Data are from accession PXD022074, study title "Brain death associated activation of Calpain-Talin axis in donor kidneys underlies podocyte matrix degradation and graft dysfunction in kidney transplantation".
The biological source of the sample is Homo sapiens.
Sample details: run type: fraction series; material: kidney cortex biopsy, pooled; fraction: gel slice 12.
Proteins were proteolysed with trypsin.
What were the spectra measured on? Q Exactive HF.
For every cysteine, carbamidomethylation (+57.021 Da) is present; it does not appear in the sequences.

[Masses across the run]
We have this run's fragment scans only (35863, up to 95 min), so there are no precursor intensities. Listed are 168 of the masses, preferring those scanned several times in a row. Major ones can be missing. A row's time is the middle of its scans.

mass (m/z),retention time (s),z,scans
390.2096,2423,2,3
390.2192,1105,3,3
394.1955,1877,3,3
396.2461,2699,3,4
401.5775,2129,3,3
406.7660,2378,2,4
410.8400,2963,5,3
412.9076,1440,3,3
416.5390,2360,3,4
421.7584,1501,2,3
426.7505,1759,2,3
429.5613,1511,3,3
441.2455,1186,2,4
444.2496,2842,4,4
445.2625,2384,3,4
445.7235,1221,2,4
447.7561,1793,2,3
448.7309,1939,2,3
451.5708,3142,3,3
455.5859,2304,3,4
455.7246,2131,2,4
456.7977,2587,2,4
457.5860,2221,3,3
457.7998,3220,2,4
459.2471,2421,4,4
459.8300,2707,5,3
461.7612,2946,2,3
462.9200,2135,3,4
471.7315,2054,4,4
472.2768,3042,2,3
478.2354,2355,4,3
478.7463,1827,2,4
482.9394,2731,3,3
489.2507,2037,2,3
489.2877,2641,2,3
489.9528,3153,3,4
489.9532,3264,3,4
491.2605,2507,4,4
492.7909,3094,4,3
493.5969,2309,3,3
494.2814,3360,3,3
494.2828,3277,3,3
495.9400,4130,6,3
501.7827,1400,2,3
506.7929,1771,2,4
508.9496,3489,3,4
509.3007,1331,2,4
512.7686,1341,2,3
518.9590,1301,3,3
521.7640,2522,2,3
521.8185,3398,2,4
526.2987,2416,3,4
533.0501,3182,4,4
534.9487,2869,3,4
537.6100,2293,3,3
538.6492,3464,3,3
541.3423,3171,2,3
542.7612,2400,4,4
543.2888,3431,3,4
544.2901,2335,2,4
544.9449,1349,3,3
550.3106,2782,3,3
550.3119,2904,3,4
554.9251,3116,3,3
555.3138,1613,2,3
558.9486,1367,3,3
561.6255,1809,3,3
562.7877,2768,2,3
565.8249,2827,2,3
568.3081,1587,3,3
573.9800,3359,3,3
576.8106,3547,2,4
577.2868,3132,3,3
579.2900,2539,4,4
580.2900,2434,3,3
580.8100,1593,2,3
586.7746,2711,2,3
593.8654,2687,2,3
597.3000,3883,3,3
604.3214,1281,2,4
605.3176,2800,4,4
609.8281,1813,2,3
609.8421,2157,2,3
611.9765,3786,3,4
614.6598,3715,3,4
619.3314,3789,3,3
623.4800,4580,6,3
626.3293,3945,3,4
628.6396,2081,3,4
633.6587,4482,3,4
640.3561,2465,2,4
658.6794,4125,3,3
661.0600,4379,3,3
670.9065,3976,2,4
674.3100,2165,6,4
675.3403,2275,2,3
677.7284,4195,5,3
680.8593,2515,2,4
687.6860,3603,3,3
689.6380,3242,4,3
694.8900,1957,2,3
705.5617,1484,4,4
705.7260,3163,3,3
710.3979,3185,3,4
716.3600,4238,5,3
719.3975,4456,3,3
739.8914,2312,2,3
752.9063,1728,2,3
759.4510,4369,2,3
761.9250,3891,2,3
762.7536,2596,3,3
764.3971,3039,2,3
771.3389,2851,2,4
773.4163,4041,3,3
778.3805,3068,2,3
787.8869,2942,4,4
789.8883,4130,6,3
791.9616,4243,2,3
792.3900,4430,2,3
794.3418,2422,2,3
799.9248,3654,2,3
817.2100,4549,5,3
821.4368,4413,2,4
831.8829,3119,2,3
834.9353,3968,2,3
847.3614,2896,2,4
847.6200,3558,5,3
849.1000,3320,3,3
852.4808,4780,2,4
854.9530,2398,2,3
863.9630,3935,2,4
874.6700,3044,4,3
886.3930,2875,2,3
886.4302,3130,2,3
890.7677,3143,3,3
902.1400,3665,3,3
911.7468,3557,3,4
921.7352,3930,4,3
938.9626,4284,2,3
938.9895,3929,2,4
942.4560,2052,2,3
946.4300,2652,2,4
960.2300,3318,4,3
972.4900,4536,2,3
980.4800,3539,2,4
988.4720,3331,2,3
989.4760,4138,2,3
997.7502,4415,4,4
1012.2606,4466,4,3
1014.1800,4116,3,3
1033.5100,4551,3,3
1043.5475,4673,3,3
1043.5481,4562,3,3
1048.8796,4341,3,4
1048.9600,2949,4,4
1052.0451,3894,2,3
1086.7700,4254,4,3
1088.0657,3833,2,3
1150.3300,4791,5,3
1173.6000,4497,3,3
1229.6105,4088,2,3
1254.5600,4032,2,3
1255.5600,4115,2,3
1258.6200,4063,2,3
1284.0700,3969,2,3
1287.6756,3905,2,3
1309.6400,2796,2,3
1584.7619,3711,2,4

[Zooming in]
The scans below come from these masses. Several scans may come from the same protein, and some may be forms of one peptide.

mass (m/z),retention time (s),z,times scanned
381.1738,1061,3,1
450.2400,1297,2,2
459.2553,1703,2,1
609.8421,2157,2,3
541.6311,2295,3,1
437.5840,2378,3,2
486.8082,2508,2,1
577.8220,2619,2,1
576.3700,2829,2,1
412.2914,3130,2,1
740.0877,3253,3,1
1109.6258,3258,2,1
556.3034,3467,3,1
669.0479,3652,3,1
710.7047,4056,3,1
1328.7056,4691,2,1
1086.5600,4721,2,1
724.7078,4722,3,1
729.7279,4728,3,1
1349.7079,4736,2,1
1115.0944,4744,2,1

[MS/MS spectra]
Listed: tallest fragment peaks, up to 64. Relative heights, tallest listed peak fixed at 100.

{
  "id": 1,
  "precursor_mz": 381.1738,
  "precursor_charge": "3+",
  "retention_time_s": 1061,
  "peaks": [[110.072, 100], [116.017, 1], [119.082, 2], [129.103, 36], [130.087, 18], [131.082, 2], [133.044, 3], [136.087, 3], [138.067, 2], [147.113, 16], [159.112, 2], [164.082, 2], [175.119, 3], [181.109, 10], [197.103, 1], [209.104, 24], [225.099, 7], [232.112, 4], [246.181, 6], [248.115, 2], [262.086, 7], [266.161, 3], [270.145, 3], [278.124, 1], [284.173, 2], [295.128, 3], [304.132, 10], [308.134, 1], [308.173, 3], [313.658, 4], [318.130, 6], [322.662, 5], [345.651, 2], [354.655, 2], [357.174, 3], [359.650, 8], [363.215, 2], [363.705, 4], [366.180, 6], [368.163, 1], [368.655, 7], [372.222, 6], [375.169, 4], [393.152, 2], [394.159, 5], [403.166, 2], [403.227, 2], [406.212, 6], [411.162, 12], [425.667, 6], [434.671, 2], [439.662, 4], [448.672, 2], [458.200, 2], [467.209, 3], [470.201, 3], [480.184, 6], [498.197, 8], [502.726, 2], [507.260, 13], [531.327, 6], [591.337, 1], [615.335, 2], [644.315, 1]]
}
Rank 1: HASDSHTCVK (confidence 0.99)
Peaks accounted for: 110.072 (imm H) | 129.103 (y1-H2O) | 130.087 (y1-NH3) | 133.044 (imm C(cam)) | 147.113 (y1) | 181.109 (a2) | 197.103 (int. SH-CO) | 209.104 (b2) | 225.099 (int. SH) | 246.181 (y2) | 262.086 (int. TC) | 278.124 (b3-H2O) | 313.658 (y5-H2O(2+)) | 318.130 (b6(2+)) | 322.662 (y5(2+)) | 357.174 (y6-H2O(2+)) | 359.650 (b7-H2O(2+)) | 366.180 (y6(2+)) | 368.655 (b7(2+)) | 375.169 (prec-H2O(3+)) | 393.152 (b4-H2O) | 406.212 (y3) | 411.162 (b4) | 439.662 (b8-H2O(2+)) | 448.672 (b8(2+)) | 458.200 (y8-H2O(2+)) | 467.209 (y8(2+)) | 470.201 (a5) | 480.184 (b5-H2O) | 498.197 (b5) | 502.726 (y9(2+)) | 507.260 (y4) | 644.315 (y5)

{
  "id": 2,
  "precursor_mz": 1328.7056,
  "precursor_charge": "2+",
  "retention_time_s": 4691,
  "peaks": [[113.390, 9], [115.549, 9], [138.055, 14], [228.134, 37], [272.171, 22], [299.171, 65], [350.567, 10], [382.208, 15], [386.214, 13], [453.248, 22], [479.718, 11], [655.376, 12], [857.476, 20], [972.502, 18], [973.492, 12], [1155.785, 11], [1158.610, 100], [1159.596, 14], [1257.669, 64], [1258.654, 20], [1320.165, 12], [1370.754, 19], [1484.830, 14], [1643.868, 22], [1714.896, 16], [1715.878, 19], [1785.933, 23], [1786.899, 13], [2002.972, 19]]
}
Rank 1: INALTAASEAACLIVSVDETIKNPR (confidence 0.99)
Peaks accounted for: 228.134 (b2) | 272.171 (y2) | 299.171 (b3) | 386.214 (y3) | 655.376 (b7) | 857.476 (y7) | 972.502 (y8) | 1158.610 (y10) | 1257.669 (y11) | 1320.165 (prec-NH3(2+)) | 1370.754 (y12) | 1643.868 (y14) | 1714.896 (y15) | 1785.933 (y16)

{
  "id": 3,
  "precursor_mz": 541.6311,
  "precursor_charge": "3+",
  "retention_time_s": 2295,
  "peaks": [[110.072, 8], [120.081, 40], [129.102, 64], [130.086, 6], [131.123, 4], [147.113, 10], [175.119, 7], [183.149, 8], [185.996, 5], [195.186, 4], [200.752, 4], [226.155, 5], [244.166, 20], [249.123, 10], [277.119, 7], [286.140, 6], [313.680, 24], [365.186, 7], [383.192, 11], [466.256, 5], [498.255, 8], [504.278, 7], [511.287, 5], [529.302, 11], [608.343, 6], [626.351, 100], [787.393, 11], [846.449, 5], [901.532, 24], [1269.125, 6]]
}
Rank 1: FEKVPEGPIPPSTPK (confidence 0.99)
Peaks accounted for: 120.081 (imm F) | 129.102 (y1-H2O) | 130.086 (y1-NH3) | 147.113 (y1) | 226.155 (y2-H2O) | 244.166 (y2) | 249.123 (a2) | 277.119 (b2) | 286.140 (int. PST) | 313.680 (y6(2+)) | 383.192 (int. VPEG) | 504.278 (b4) | 511.287 (y5-H2O) | 529.302 (y5) | 608.343 (y6-H2O) | 626.351 (y6) | 787.393 (b7)

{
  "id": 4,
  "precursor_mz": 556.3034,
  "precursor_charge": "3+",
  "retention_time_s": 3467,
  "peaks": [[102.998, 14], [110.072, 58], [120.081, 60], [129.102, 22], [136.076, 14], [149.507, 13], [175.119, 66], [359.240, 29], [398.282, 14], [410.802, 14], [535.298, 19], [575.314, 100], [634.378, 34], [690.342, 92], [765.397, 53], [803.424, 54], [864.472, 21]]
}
Rank 1: GVLHQVMVLDSEALR (confidence 0.99)
Peaks accounted for: 110.072 (imm H) | 129.102 (a2) | 175.119 (y1) | 359.240 (y3) | 535.298 (b5) | 575.314 (y5) | 690.342 (y6) | 765.397 (b7) | 803.424 (y7) | 864.472 (b8)

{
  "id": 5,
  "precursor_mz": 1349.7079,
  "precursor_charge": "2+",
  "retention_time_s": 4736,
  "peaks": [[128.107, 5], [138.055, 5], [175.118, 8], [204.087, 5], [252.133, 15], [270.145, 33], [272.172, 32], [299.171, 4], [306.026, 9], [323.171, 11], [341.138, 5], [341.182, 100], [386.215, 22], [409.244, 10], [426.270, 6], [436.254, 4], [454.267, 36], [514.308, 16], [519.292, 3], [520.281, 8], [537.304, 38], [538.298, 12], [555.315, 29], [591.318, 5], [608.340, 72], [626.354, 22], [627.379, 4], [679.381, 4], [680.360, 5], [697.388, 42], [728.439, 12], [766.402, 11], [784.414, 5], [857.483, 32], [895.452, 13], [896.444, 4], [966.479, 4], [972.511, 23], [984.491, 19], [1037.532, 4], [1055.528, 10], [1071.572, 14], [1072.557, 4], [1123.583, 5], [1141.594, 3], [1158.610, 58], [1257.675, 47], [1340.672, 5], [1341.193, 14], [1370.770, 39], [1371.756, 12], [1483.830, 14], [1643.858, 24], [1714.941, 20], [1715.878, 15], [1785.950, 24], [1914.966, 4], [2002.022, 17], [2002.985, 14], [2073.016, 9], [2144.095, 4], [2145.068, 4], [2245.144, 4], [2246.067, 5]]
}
Compared with scan 2, the neutral mass is about 42.00 Da heavier. Recurring here: scan 2's y3, y7, y8, y10, y11, y12, y14 and y16. Shifted by that mass: that scan's b2 to 270.145, b3 to 341.182, b7 to 697.388.
Rank 1: [Acetyl]-INALTAASEAACLIVSVDETIKNPR (confidence 0.90)
Peaks accounted for: 128.107 (a1) | 175.118 (y1) | 252.133 (b2-H2O) | 270.145 (b2) | 272.172 (y2) | 299.171 (int. NAL) | 323.171 (b3-H2O) | 341.182 (b3) | 386.215 (y3) | 426.270 (a4) | 436.254 (b4-H2O) | 454.267 (b4) | 514.308 (y4) | 537.304 (b5-H2O) | 555.315 (b5) | 608.340 (b6-H2O) | 626.354 (b6) | 679.381 (b7-H2O) | 680.360 (b7-NH3) | 697.388 (b7) | 728.439 (y6) | 766.402 (b8-H2O) | 784.414 (b8) | 857.483 (y7) | 895.452 (b9-H2O) | 896.444 (b9-NH3) | 966.479 (b10-H2O) | 972.511 (y8) | 984.491 (b10) | 1037.532 (b11-H2O) | 1055.528 (b11) | 1071.572 (y9) | 1072.557 (y20(2+)) | 1141.594 (y10-NH3) | 1158.610 (y10) | 1257.675 (y11) | 1341.193 (prec-NH3(2+)) | 1370.770 (y12) | 1483.830 (y13) | 1643.858 (y14) | 1785.950 (y16) | 1914.966 (y17) | 2002.022 (y18) | 2144.095 (y20) | 2245.144 (y21)

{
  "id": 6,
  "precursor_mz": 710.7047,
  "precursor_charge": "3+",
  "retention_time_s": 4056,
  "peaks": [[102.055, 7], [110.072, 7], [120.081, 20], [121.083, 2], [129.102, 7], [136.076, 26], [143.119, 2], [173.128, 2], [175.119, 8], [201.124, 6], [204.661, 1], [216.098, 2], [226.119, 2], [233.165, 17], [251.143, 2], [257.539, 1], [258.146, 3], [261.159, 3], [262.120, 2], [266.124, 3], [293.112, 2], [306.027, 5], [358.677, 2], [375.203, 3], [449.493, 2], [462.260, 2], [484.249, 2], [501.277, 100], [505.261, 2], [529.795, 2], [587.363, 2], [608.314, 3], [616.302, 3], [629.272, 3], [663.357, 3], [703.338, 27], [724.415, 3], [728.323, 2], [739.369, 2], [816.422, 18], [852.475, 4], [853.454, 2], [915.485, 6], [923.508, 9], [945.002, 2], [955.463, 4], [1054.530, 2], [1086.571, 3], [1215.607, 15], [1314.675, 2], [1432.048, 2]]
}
Rank 1: LFNLVHQAYEVLSDPQTR (confidence 0.99)
Peaks accounted for: 102.055 (imm E) | 110.072 (imm H) | 120.081 (imm F) | 121.083 (imm F isotope) | 136.076 (imm Y) | 173.128 (int. LS-CO) | 175.119 (y1) | 201.124 (int. LS) | 226.119 (int. PQ) | 233.165 (a2) | 251.143 (y4(2+)) | 261.159 (b2) | 262.120 (int. FN) | 266.124 (int. HQ) | 293.112 (int. YE) | 375.203 (b3) | 462.260 (b8(2+)) | 484.249 (y4-NH3) | 501.277 (y4) | 587.363 (b5) | 608.314 (b10(2+)) | 616.302 (y5) | 703.338 (y6) | 724.415 (b6) | 816.422 (y7) | 852.475 (b7) | 915.485 (y8) | 923.508 (b8) | 1086.571 (b9) | 1215.607 (b10) | 1314.675 (b11)

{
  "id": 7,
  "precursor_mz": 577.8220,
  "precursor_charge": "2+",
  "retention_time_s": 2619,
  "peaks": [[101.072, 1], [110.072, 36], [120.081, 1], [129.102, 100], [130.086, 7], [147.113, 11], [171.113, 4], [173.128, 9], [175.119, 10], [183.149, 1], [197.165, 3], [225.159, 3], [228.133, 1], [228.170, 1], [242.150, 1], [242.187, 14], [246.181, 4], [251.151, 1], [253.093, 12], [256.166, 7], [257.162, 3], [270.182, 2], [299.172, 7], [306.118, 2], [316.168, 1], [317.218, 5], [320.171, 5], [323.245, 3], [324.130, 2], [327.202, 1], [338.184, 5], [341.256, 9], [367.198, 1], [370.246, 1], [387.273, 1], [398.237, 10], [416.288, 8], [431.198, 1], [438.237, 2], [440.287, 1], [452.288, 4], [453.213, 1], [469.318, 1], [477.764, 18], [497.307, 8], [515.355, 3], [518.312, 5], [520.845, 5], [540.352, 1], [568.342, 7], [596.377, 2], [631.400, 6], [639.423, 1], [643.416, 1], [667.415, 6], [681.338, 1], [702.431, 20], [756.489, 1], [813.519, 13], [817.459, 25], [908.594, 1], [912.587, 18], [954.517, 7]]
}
Rank 1: SLHDAIMIVR (confidence 0.99)
Peaks accounted for: 110.072 (imm H) | 173.128 (a2) | 175.119 (y1) | 257.162 (y2-NH3) | 316.168 (int. AIM) | 320.171 (b3-H2O) | 324.130 (int. HDA) | 338.184 (b3) | 370.246 (y3-NH3) | 387.273 (y3) | 431.198 (int. DAIM) | 453.213 (b4) | 477.764 (y8(2+)) | 518.312 (y4) | 631.400 (y5) | 702.431 (y6) | 817.459 (y7) | 954.517 (y8)
Looks chimeric with: LKVGLQVVAVK, charge 2, m/z 577.39; its peaks: 147.113 (y1) | 242.187 (b2) | 246.181 (y2) | 317.218 (y3) | 341.256 (b3) | 416.288 (y4) | 515.355 (y5) | 639.423 (b6) | 643.416 (y6) | 813.519 (y8) | 908.594 (b9) | 912.587 (y9)

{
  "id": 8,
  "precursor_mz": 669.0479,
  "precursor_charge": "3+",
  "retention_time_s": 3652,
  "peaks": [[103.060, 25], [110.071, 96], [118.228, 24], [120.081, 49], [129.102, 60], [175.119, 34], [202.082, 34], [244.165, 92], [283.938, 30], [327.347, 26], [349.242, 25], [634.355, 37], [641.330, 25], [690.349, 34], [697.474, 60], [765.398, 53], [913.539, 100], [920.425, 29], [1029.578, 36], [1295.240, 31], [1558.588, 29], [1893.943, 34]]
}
Against scan 4, the neutral mass is about 338.23 Da heavier. Shared peaks include that scan's b7. Shifted by that mass: that scan's y3 to 697.474 (y6 here), y5 to 913.539 (y8 here).
Rank 1: GVLHQVMVLDSEALRIPK (confidence 0.90)
Peaks accounted for: 110.071 (imm H) | 129.102 (a2) | 244.165 (y2) | 349.242 (y6(2+)) | 634.355 (b6) | 690.349 (b13(2+)) | 697.474 (y6) | 765.398 (b7) | 913.539 (y8)

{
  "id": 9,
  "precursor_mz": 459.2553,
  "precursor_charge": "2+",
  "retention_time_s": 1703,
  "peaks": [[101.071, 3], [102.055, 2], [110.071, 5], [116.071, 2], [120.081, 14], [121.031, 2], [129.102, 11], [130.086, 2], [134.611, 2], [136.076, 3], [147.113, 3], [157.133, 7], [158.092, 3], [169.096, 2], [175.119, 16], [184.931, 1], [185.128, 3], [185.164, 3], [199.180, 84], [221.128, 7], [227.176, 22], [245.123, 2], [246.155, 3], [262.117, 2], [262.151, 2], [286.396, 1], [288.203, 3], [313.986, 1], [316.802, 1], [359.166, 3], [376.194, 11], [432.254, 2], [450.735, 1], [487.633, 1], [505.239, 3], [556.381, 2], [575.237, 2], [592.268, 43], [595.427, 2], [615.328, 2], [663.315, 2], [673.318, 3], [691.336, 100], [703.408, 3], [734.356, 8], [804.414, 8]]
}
Rank 1: LIVSENSR (confidence 0.99)
Peaks accounted for: 102.055 (imm E) | 158.092 (y1-NH3) | 175.119 (y1) | 199.180 (a2) | 227.176 (b2) | 245.123 (y2-NH3) | 262.151 (y2) | 359.166 (y3-NH3) | 376.194 (y3) | 505.239 (y4) | 575.237 (y5-NH3) | 592.268 (y5) | 691.336 (y6) | 804.414 (y7)

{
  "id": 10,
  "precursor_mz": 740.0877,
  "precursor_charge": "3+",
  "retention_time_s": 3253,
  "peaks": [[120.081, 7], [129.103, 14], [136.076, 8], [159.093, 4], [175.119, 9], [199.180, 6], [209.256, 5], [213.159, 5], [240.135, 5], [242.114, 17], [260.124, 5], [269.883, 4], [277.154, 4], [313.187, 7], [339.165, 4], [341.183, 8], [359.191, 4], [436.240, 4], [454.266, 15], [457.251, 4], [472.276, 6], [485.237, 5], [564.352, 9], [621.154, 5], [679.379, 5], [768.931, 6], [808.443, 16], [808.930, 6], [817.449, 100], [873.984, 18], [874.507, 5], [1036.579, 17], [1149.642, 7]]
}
Rank 1: TGTVLIPGTTQLTQKDILYR (confidence 0.99)
Peaks accounted for: 136.076 (imm Y) | 175.119 (y1) | 213.159 (int. VL) | 242.114 (b3-H2O) | 260.124 (b3) | 277.154 (int. LY) | 341.183 (b4-H2O) | 359.191 (b4) | 454.266 (b5-H2O) | 472.276 (b5) | 485.237 (int. PGTTQ) | 564.352 (y4) | 679.379 (y5) | 768.931 (y13(2+)) | 808.443 (y14-H2O(2+)) | 808.930 (y14-NH3(2+)) | 817.449 (y14(2+)) | 873.984 (y15(2+)) | 1036.579 (y8)

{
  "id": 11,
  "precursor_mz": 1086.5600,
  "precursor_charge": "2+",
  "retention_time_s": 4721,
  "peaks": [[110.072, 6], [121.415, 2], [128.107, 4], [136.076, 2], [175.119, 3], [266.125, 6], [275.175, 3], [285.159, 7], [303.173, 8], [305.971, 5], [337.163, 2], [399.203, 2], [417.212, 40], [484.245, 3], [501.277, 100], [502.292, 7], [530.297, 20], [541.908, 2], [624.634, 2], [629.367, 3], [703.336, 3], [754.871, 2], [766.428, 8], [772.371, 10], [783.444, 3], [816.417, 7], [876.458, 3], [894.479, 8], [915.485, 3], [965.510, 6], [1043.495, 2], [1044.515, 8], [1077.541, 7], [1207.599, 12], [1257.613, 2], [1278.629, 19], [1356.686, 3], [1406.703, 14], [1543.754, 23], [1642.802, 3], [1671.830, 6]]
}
Against scan 6, the neutral mass is about 42.01 Da heavier. Shared peaks include scan 6's y1, y4, y6, y7 and y8. Shifted by that mass: scan 6's b2 to 303.173, b3 to 417.212, b5 to 629.367, b6 to 766.428, b7 to 894.479.
Rank 1: [Acetyl]-LFNLVHQAYEVLSDPQTR (confidence 0.85)
Peaks accounted for: 110.072 (imm H) | 128.107 (a1) | 136.076 (imm Y) | 175.119 (y1) | 266.125 (int. HQ) | 275.175 (a2) | 285.159 (b2-H2O) | 303.173 (b2) | 337.163 (int. HQA) | 399.203 (b3-H2O) | 417.212 (b3) | 484.245 (y4-NH3) | 501.277 (y4) | 530.297 (b4) | 629.367 (b5) | 703.336 (y6) | 766.428 (b6) | 772.371 (y13(2+)) | 816.417 (y7) | 876.458 (b7-H2O) | 894.479 (b7) | 915.485 (y8) | 965.510 (b8) | 1044.515 (y9) | 1077.541 (prec-H2O(2+)) | 1207.599 (y10) | 1257.613 (b10) | 1278.629 (y11) | 1356.686 (b11) | 1406.703 (y12) | 1543.754 (y13) | 1642.802 (y14) | 1671.830 (b14)

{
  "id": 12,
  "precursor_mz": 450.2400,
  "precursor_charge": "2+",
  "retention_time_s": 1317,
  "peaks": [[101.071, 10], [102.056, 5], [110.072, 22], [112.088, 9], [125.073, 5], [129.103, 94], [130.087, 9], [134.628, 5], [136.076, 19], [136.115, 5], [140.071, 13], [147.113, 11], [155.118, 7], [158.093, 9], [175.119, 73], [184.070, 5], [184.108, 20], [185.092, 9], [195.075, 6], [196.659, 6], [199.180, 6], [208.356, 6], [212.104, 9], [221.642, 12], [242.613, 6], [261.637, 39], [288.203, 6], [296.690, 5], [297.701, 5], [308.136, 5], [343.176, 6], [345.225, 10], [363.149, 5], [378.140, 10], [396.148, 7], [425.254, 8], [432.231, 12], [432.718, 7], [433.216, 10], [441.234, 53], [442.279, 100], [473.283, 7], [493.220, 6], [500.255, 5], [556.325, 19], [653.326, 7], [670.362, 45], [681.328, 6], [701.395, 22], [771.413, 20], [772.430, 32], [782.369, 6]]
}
Rank 1: QTNNPGIR (confidence 0.99)
Peaks accounted for: 101.071 (a1) | 112.088 (imm R-NH3) | 158.093 (y1-NH3) | 175.119 (y1) | 212.104 (b2-H2O) | 221.642 (y4(2+)) | 288.203 (y2) | 345.225 (y3) | 425.254 (y4-NH3) | 441.234 (prec-H2O(2+)) | 442.279 (y4) | 556.325 (y5) | 653.326 (y6-NH3) | 670.362 (y6) | 771.413 (y7)

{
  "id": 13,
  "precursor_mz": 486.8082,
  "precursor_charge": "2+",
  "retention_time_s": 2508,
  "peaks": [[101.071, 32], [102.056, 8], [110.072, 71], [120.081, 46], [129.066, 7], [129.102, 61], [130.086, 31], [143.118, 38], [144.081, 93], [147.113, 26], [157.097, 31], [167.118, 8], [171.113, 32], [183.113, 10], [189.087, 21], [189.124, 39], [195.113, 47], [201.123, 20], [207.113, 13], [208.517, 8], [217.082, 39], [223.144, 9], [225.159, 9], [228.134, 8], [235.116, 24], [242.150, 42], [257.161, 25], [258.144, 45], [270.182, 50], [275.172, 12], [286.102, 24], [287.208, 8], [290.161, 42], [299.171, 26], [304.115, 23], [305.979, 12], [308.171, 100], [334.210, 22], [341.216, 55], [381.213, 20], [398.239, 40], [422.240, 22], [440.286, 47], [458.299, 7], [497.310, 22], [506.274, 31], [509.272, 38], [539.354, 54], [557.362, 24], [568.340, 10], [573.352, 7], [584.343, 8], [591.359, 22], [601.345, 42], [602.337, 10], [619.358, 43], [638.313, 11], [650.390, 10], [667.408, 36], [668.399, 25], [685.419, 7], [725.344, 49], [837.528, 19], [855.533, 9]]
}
Rank 1: not identified
A peptide near this m/z would explain some peaks: GIHPTIISESFQK, charge 3, m/z 486.26; its peaks: 147.113 (y1) | 171.113 (b2) | 275.172 (y2) | 308.171 (b3) | 422.240 (y3) | 506.274 (b5) | 509.272 (y4) | 619.358 (b6) | 638.313 (y5) | 725.344 (y6)

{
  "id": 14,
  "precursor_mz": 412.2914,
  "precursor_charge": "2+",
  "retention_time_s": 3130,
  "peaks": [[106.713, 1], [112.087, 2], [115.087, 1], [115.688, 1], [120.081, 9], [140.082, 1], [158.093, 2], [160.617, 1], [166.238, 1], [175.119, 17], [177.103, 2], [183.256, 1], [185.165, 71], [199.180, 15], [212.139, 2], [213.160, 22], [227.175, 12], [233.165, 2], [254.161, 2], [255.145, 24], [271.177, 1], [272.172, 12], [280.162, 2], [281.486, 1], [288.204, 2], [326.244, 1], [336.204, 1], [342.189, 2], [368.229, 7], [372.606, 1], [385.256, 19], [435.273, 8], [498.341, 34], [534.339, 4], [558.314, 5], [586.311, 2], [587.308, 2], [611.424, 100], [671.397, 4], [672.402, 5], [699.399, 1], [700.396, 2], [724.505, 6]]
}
Rank 1: VILILPR (confidence 0.90) / VLLLLPR (confidence 0.05)
These differ only by I and L, which have the same mass.
Peaks accounted for (best match): 112.087 (imm R-NH3) | 158.093 (y1-NH3) | 175.119 (y1) | 185.165 (a2) | 199.180 (int. IL-CO) | 213.160 (b2) | 227.175 (int. IL) | 254.161 (y2-H2O) | 255.145 (y2-NH3) | 272.172 (y2) | 326.244 (b3) | 368.229 (y3-NH3) | 385.256 (y3) | 498.341 (y4) | 611.424 (y5) | 724.505 (y6)
Looks chimeric with: ANRPFLVFIR, charge 3, m/z 411.58; its peaks: 288.204 (y2) | 342.189 (b3) | 435.273 (y3) | 534.339 (y4) | 586.311 (b5)

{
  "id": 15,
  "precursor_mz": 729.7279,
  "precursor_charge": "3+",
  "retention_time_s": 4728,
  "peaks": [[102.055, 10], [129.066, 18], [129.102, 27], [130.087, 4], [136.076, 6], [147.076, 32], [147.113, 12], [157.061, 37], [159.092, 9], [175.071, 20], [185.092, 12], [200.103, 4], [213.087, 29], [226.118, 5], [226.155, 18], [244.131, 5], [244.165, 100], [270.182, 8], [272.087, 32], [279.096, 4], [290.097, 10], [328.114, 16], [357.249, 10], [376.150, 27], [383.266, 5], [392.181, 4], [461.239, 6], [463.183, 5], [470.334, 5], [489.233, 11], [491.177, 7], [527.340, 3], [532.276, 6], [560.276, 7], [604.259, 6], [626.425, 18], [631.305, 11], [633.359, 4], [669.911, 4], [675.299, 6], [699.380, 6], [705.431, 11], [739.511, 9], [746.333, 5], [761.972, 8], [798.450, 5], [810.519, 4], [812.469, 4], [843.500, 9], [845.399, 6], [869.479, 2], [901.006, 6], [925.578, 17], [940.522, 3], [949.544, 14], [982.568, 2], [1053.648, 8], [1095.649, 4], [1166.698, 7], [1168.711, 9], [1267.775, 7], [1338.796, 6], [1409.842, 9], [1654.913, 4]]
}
Rank 1: SSDPDYLAAVDKWLGVLLPK (confidence 0.99)
Peaks accounted for: 129.102 (y1-H2O) | 130.087 (y1-NH3) | 136.076 (imm Y) | 147.076 (a2) | 147.113 (y1) | 157.061 (b2-H2O) | 159.092 (imm W) | 175.071 (b2) | 185.092 (int. DP-CO) | 213.087 (int. DP) | 226.155 (y2-H2O) | 244.131 (int. DK) | 244.165 (y2) | 270.182 (int. LGV) | 272.087 (b3-H2O) | 279.096 (int. DY) | 290.097 (b3) | 328.114 (int. DPD) | 357.249 (y3) | 376.150 (int. PDY) | 383.266 (int. LGVL) | 392.181 (int. DYL) | 470.334 (y4) | 489.233 (int. PDYL) | 491.177 (int. DPDY) | 527.340 (y9(2+)) | 626.425 (y6) | 631.305 (int. PDYLAA) | 633.359 (y17(3+)) | 669.911 (y12(2+)) | 705.431 (y13(2+)) | 739.511 (y7) | 761.972 (y14(2+)) | 843.500 (y15(2+)) | 901.006 (y16(2+)) | 925.578 (y8) | 940.522 (y17-H2O(2+)) | 949.544 (y17(2+)) | 1168.711 (y10) | 1267.775 (y11) | 1338.796 (y12) | 1409.842 (y13)

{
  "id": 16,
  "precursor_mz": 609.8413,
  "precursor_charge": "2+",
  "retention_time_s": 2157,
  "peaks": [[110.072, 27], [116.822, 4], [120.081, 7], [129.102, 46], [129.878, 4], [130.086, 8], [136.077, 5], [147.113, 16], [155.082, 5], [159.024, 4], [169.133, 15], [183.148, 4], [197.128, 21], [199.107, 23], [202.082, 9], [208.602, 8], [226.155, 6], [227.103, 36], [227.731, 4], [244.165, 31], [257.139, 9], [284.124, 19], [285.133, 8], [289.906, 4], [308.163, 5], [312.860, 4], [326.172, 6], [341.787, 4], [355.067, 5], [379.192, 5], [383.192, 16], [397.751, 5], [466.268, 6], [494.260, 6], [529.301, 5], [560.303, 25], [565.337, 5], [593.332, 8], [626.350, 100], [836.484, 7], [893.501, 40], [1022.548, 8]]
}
Compared with scan 3, the neutral mass is about 404.20 Da lighter. Recurring here: scan 3's y1, y2, y5 and y6. Shifted by that mass: that scan's b7 to 383.192 (b4 here).
Rank 1: VPEGPIPPSTPK (confidence 0.99)
Peaks accounted for: 129.102 (y1-H2O) | 130.086 (y1-NH3) | 147.113 (y1) | 155.082 (int. GP) | 169.133 (a2) | 197.128 (b2) | 199.107 (int. TP) | 226.155 (y2-H2O) | 227.103 (int. PE) | 244.165 (y2) | 284.124 (int. PEG) | 308.163 (b3-H2O) | 326.172 (b3) | 383.192 (b4) | 494.260 (int. PEGPI) | 529.301 (y5) | 560.303 (y11(2+)) | 565.337 (a6) | 593.332 (b6) | 626.350 (y6) | 836.484 (y8) | 893.501 (y9) | 1022.548 (y10)

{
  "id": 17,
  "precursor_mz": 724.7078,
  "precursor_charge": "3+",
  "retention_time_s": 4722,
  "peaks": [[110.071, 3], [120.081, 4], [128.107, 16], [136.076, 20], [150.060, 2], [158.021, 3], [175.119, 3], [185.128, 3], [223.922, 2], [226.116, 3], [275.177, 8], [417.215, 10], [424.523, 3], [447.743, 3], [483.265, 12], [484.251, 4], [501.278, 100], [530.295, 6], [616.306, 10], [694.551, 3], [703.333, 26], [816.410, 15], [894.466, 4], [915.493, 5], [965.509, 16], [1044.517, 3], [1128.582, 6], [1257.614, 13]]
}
Same neutral mass as scan 11, in a different charge state and at about the same time. The peaks in common include scan 11's b8, b10, y1, y4, y6, y7, y8 and y9.
Rank 1: [Acetyl]-LFNLVHQAYEVLSDPQTR (confidence 0.85)
Peaks accounted for: 110.071 (imm H) | 120.081 (imm F) | 128.107 (a1) | 136.076 (imm Y) | 175.119 (y1) | 226.116 (int. PQ) | 275.177 (a2) | 417.215 (b3) | 447.743 (b7(2+)) | 483.265 (b8(2+)) | 484.251 (y4-NH3) | 501.278 (y4) | 530.295 (b4) | 616.306 (y5) | 703.333 (y6) | 816.410 (y7) | 894.466 (b7) | 915.493 (y8) | 965.509 (b8) | 1044.517 (y9) | 1128.582 (b9) | 1257.614 (b10)

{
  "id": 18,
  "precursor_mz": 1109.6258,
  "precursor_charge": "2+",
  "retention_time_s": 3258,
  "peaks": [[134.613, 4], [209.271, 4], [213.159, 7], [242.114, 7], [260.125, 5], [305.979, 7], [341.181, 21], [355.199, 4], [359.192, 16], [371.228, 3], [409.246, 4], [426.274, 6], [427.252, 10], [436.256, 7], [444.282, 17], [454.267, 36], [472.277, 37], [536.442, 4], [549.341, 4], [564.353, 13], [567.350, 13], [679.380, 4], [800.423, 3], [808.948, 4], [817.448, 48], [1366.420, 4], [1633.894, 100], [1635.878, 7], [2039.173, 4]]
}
The same neutral mass as scan 10, at another charge and at about the same time. The peaks in common include scan 10's b3, b4, b5, y4, y5 and y14(2+).
Rank 1: TGTVLIPGTTQLTQKDILYR (confidence 0.90)
Peaks accounted for: 213.159 (int. VL) | 242.114 (b3-H2O) | 260.125 (b3) | 341.181 (b4-H2O) | 359.192 (b4) | 371.228 (int. GTVL) | 444.282 (a5) | 454.267 (b5-H2O) | 472.277 (b5) | 564.353 (y4) | 567.350 (b6-H2O) | 679.380 (y5) | 808.948 (y14-NH3(2+)) | 817.448 (y14(2+)) | 1633.894 (y14)

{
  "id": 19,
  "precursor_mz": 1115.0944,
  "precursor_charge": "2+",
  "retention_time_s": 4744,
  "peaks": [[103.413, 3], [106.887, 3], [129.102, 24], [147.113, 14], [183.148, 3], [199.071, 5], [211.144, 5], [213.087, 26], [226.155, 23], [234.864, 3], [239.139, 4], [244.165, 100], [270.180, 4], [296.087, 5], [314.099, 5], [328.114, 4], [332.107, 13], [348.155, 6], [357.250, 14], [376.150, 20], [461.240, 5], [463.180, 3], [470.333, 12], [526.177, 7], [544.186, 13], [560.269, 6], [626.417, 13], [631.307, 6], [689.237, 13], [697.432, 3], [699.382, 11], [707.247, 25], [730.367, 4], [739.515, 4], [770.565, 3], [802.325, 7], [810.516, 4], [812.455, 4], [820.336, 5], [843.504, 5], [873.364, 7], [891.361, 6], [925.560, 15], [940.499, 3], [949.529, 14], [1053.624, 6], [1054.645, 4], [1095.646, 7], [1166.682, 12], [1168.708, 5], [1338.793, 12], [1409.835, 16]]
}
Compared with scan 15, the neutral mass is about 42.01 Da heavier. Recurring here: scan 15's y4, y6, y7, y10, y12, y13, y15(2+) and y17(2+). Shifted by that mass: that scan's b3 to 332.107.
Rank 1: [Acetyl]-SSDPDYLAAVDKWLGVLLPK (confidence 0.85)
Peaks accounted for: 129.102 (y1-H2O) | 147.113 (y1) | 183.148 (int. LP-CO) | 199.071 (b2-H2O) | 211.144 (int. LP) | 213.087 (int. DP) | 226.155 (y2-H2O) | 244.165 (y2) | 270.180 (int. LGV) | 314.099 (b3-H2O) | 328.114 (int. DPD) | 332.107 (b3) | 357.250 (y3) | 376.150 (int. PDY) | 470.333 (y4) | 526.177 (b5-H2O) | 544.186 (b5) | 560.269 (int. PDYLA) | 626.417 (y6) | 631.307 (int. PDYLAA) | 689.237 (b6-H2O) | 707.247 (b6) | 739.515 (y7) | 802.325 (b7-H2O) | 820.336 (b7) | 843.504 (y15(2+)) | 873.364 (b8-H2O) | 891.361 (b8) | 949.529 (y17(2+)) | 1168.708 (y10) | 1338.793 (y12) | 1409.835 (y13)

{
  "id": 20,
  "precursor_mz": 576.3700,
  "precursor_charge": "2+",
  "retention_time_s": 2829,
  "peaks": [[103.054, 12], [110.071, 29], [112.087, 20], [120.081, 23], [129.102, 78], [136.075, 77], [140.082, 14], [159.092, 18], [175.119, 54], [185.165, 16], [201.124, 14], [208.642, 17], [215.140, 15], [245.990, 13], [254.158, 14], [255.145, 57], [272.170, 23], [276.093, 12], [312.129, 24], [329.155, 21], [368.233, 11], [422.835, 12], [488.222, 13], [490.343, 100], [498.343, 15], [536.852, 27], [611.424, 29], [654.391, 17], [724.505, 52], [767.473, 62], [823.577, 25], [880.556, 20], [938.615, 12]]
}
Against scan 14, the neutral mass is about 328.16 Da heavier. Shared peaks include scan 14's y1, y2, y4, y5 and y6. Moved by the same mass: scan 14's b3 to 654.391 (b6 here).
Rank 1: GDRVILILPR (confidence 0.90)
Peaks accounted for: 112.087 (imm R-NH3) | 175.119 (y1) | 255.145 (y2-NH3) | 272.170 (y2) | 312.129 (b3-NH3) | 329.155 (b3) | 368.233 (y3-NH3) | 490.343 (y8(2+)) | 498.343 (y4) | 611.424 (y5) | 654.391 (b6) | 724.505 (y6) | 767.473 (b7) | 823.577 (y7) | 880.556 (b8)

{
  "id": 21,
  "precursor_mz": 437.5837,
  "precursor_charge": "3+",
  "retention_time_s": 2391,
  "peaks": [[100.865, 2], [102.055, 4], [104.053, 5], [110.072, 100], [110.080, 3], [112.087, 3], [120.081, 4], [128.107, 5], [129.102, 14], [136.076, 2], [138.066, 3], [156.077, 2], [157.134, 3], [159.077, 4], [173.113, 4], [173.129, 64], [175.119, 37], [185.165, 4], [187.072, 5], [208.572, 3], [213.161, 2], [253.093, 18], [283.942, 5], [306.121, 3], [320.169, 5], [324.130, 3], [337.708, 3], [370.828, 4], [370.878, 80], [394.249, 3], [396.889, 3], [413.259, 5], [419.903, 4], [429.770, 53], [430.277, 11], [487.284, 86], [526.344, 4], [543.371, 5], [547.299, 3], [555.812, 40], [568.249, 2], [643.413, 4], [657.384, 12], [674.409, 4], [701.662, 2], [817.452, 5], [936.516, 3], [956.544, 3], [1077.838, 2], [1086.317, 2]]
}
Against scan 7, this peptide measures about 156.10 Da heavier. Recurring here: scan 7's y1. Shifted by that mass, divided by the ion's charge: scan 7's y3 to 543.371 (y4 here), y4 to 674.409 (y5 here), y8(2+) to 555.812 (y9(2+) here).
Rank 1: SLHDAIMIVRR (confidence 0.99)
Peaks accounted for: 104.053 (imm M) | 110.072 (imm H) | 112.087 (imm R-NH3) | 159.077 (int. DA-CO) | 173.129 (a2) | 175.119 (y1) | 185.165 (int. IV-CO) | 187.072 (int. DA) | 213.161 (int. IV) | 253.093 (int. HD) | 320.169 (b3-H2O) | 324.130 (int. HDA) | 337.708 (y5(2+)) | 370.878 (y9(3+)) | 394.249 (y6(2+)) | 413.259 (y3-NH3) | 429.770 (y7(2+)) | 487.284 (y8(2+)) | 526.344 (y4-NH3) | 543.371 (y4) | 547.299 (y9-NH3(2+)) | 555.812 (y9(2+)) | 657.384 (y5-NH3) | 674.409 (y5) | 956.544 (y8-NH3)

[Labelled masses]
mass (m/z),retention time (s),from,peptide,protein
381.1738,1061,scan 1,HASDSHTCVK,ACSM3
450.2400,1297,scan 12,QTNNPGIR,SMPDL3A
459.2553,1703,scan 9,LIVSENSR,ACSM3
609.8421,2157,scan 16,VPEGPIPPSTPK,GLB1
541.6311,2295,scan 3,FEKVPEGPIPPSTPK,GLB1
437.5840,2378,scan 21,SLHDAIMIVRR,CCT7
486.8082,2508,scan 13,unknown,-
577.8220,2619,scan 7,SLHDAIMIVR,CCT7
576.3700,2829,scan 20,GDRVILILPR,ACSM3
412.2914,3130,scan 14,VILILPR,ACSM3 (or a close relative)
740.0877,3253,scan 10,TGTVLIPGTTQLTQKDILYR,ACSM3
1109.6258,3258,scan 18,TGTVLIPGTTQLTQKDILYR,ACSM3
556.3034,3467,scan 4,GVLHQVMVLDSEALR,DNAJC11
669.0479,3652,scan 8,GVLHQVMVLDSEALRIPK,DNAJC11
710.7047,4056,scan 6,LFNLVHQAYEVLSDPQTR,DNAJC11
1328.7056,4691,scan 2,INALTAASEAACLIVSVDETIKNPR,CCT7
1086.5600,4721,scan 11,[Acetyl]-LFNLVHQAYEVLSDPQTR,DNAJC11
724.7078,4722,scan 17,[Acetyl]-LFNLVHQAYEVLSDPQTR,DNAJC11
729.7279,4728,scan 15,SSDPDYLAAVDKWLGVLLPK,GLB1
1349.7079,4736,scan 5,[Acetyl]-INALTAASEAACLIVSVDETIKNPR,CCT7
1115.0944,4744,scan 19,[Acetyl]-SSDPDYLAAVDKWLGVLLPK,GLB1

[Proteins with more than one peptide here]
- Scans 1, 9, 10, 14, 18 and 20: 5 peptides of Acyl-coenzyme A synthetase ACSM3, mitochondrial (ACSM3, Q53FZ2). These scans cover residues 120-129, 143-162, 195-202 and 214-223 of its 586 residues. 1 of the peptides could also come from a close relative.
- Scans 2, 5, 7 and 21: 3 peptides of T-complex protein 1 subunit eta (CCT7, Q99832). These scans cover residues 388-398 and 500-524 of its 543 residues.
- Scans 3, 15, 16 and 19: 3 peptides of Beta-galactosidase (GLB1, P16278). These scans cover residues 149-168 and 357-371 of its 677 residues.
- Scans 4, 6, 8, 11 and 17: 3 peptides of DnaJ homolog subfamily C member 11 (DNAJC11, Q9NVH1). These scans cover residues 58-75 and 533-550 of its 559 residues.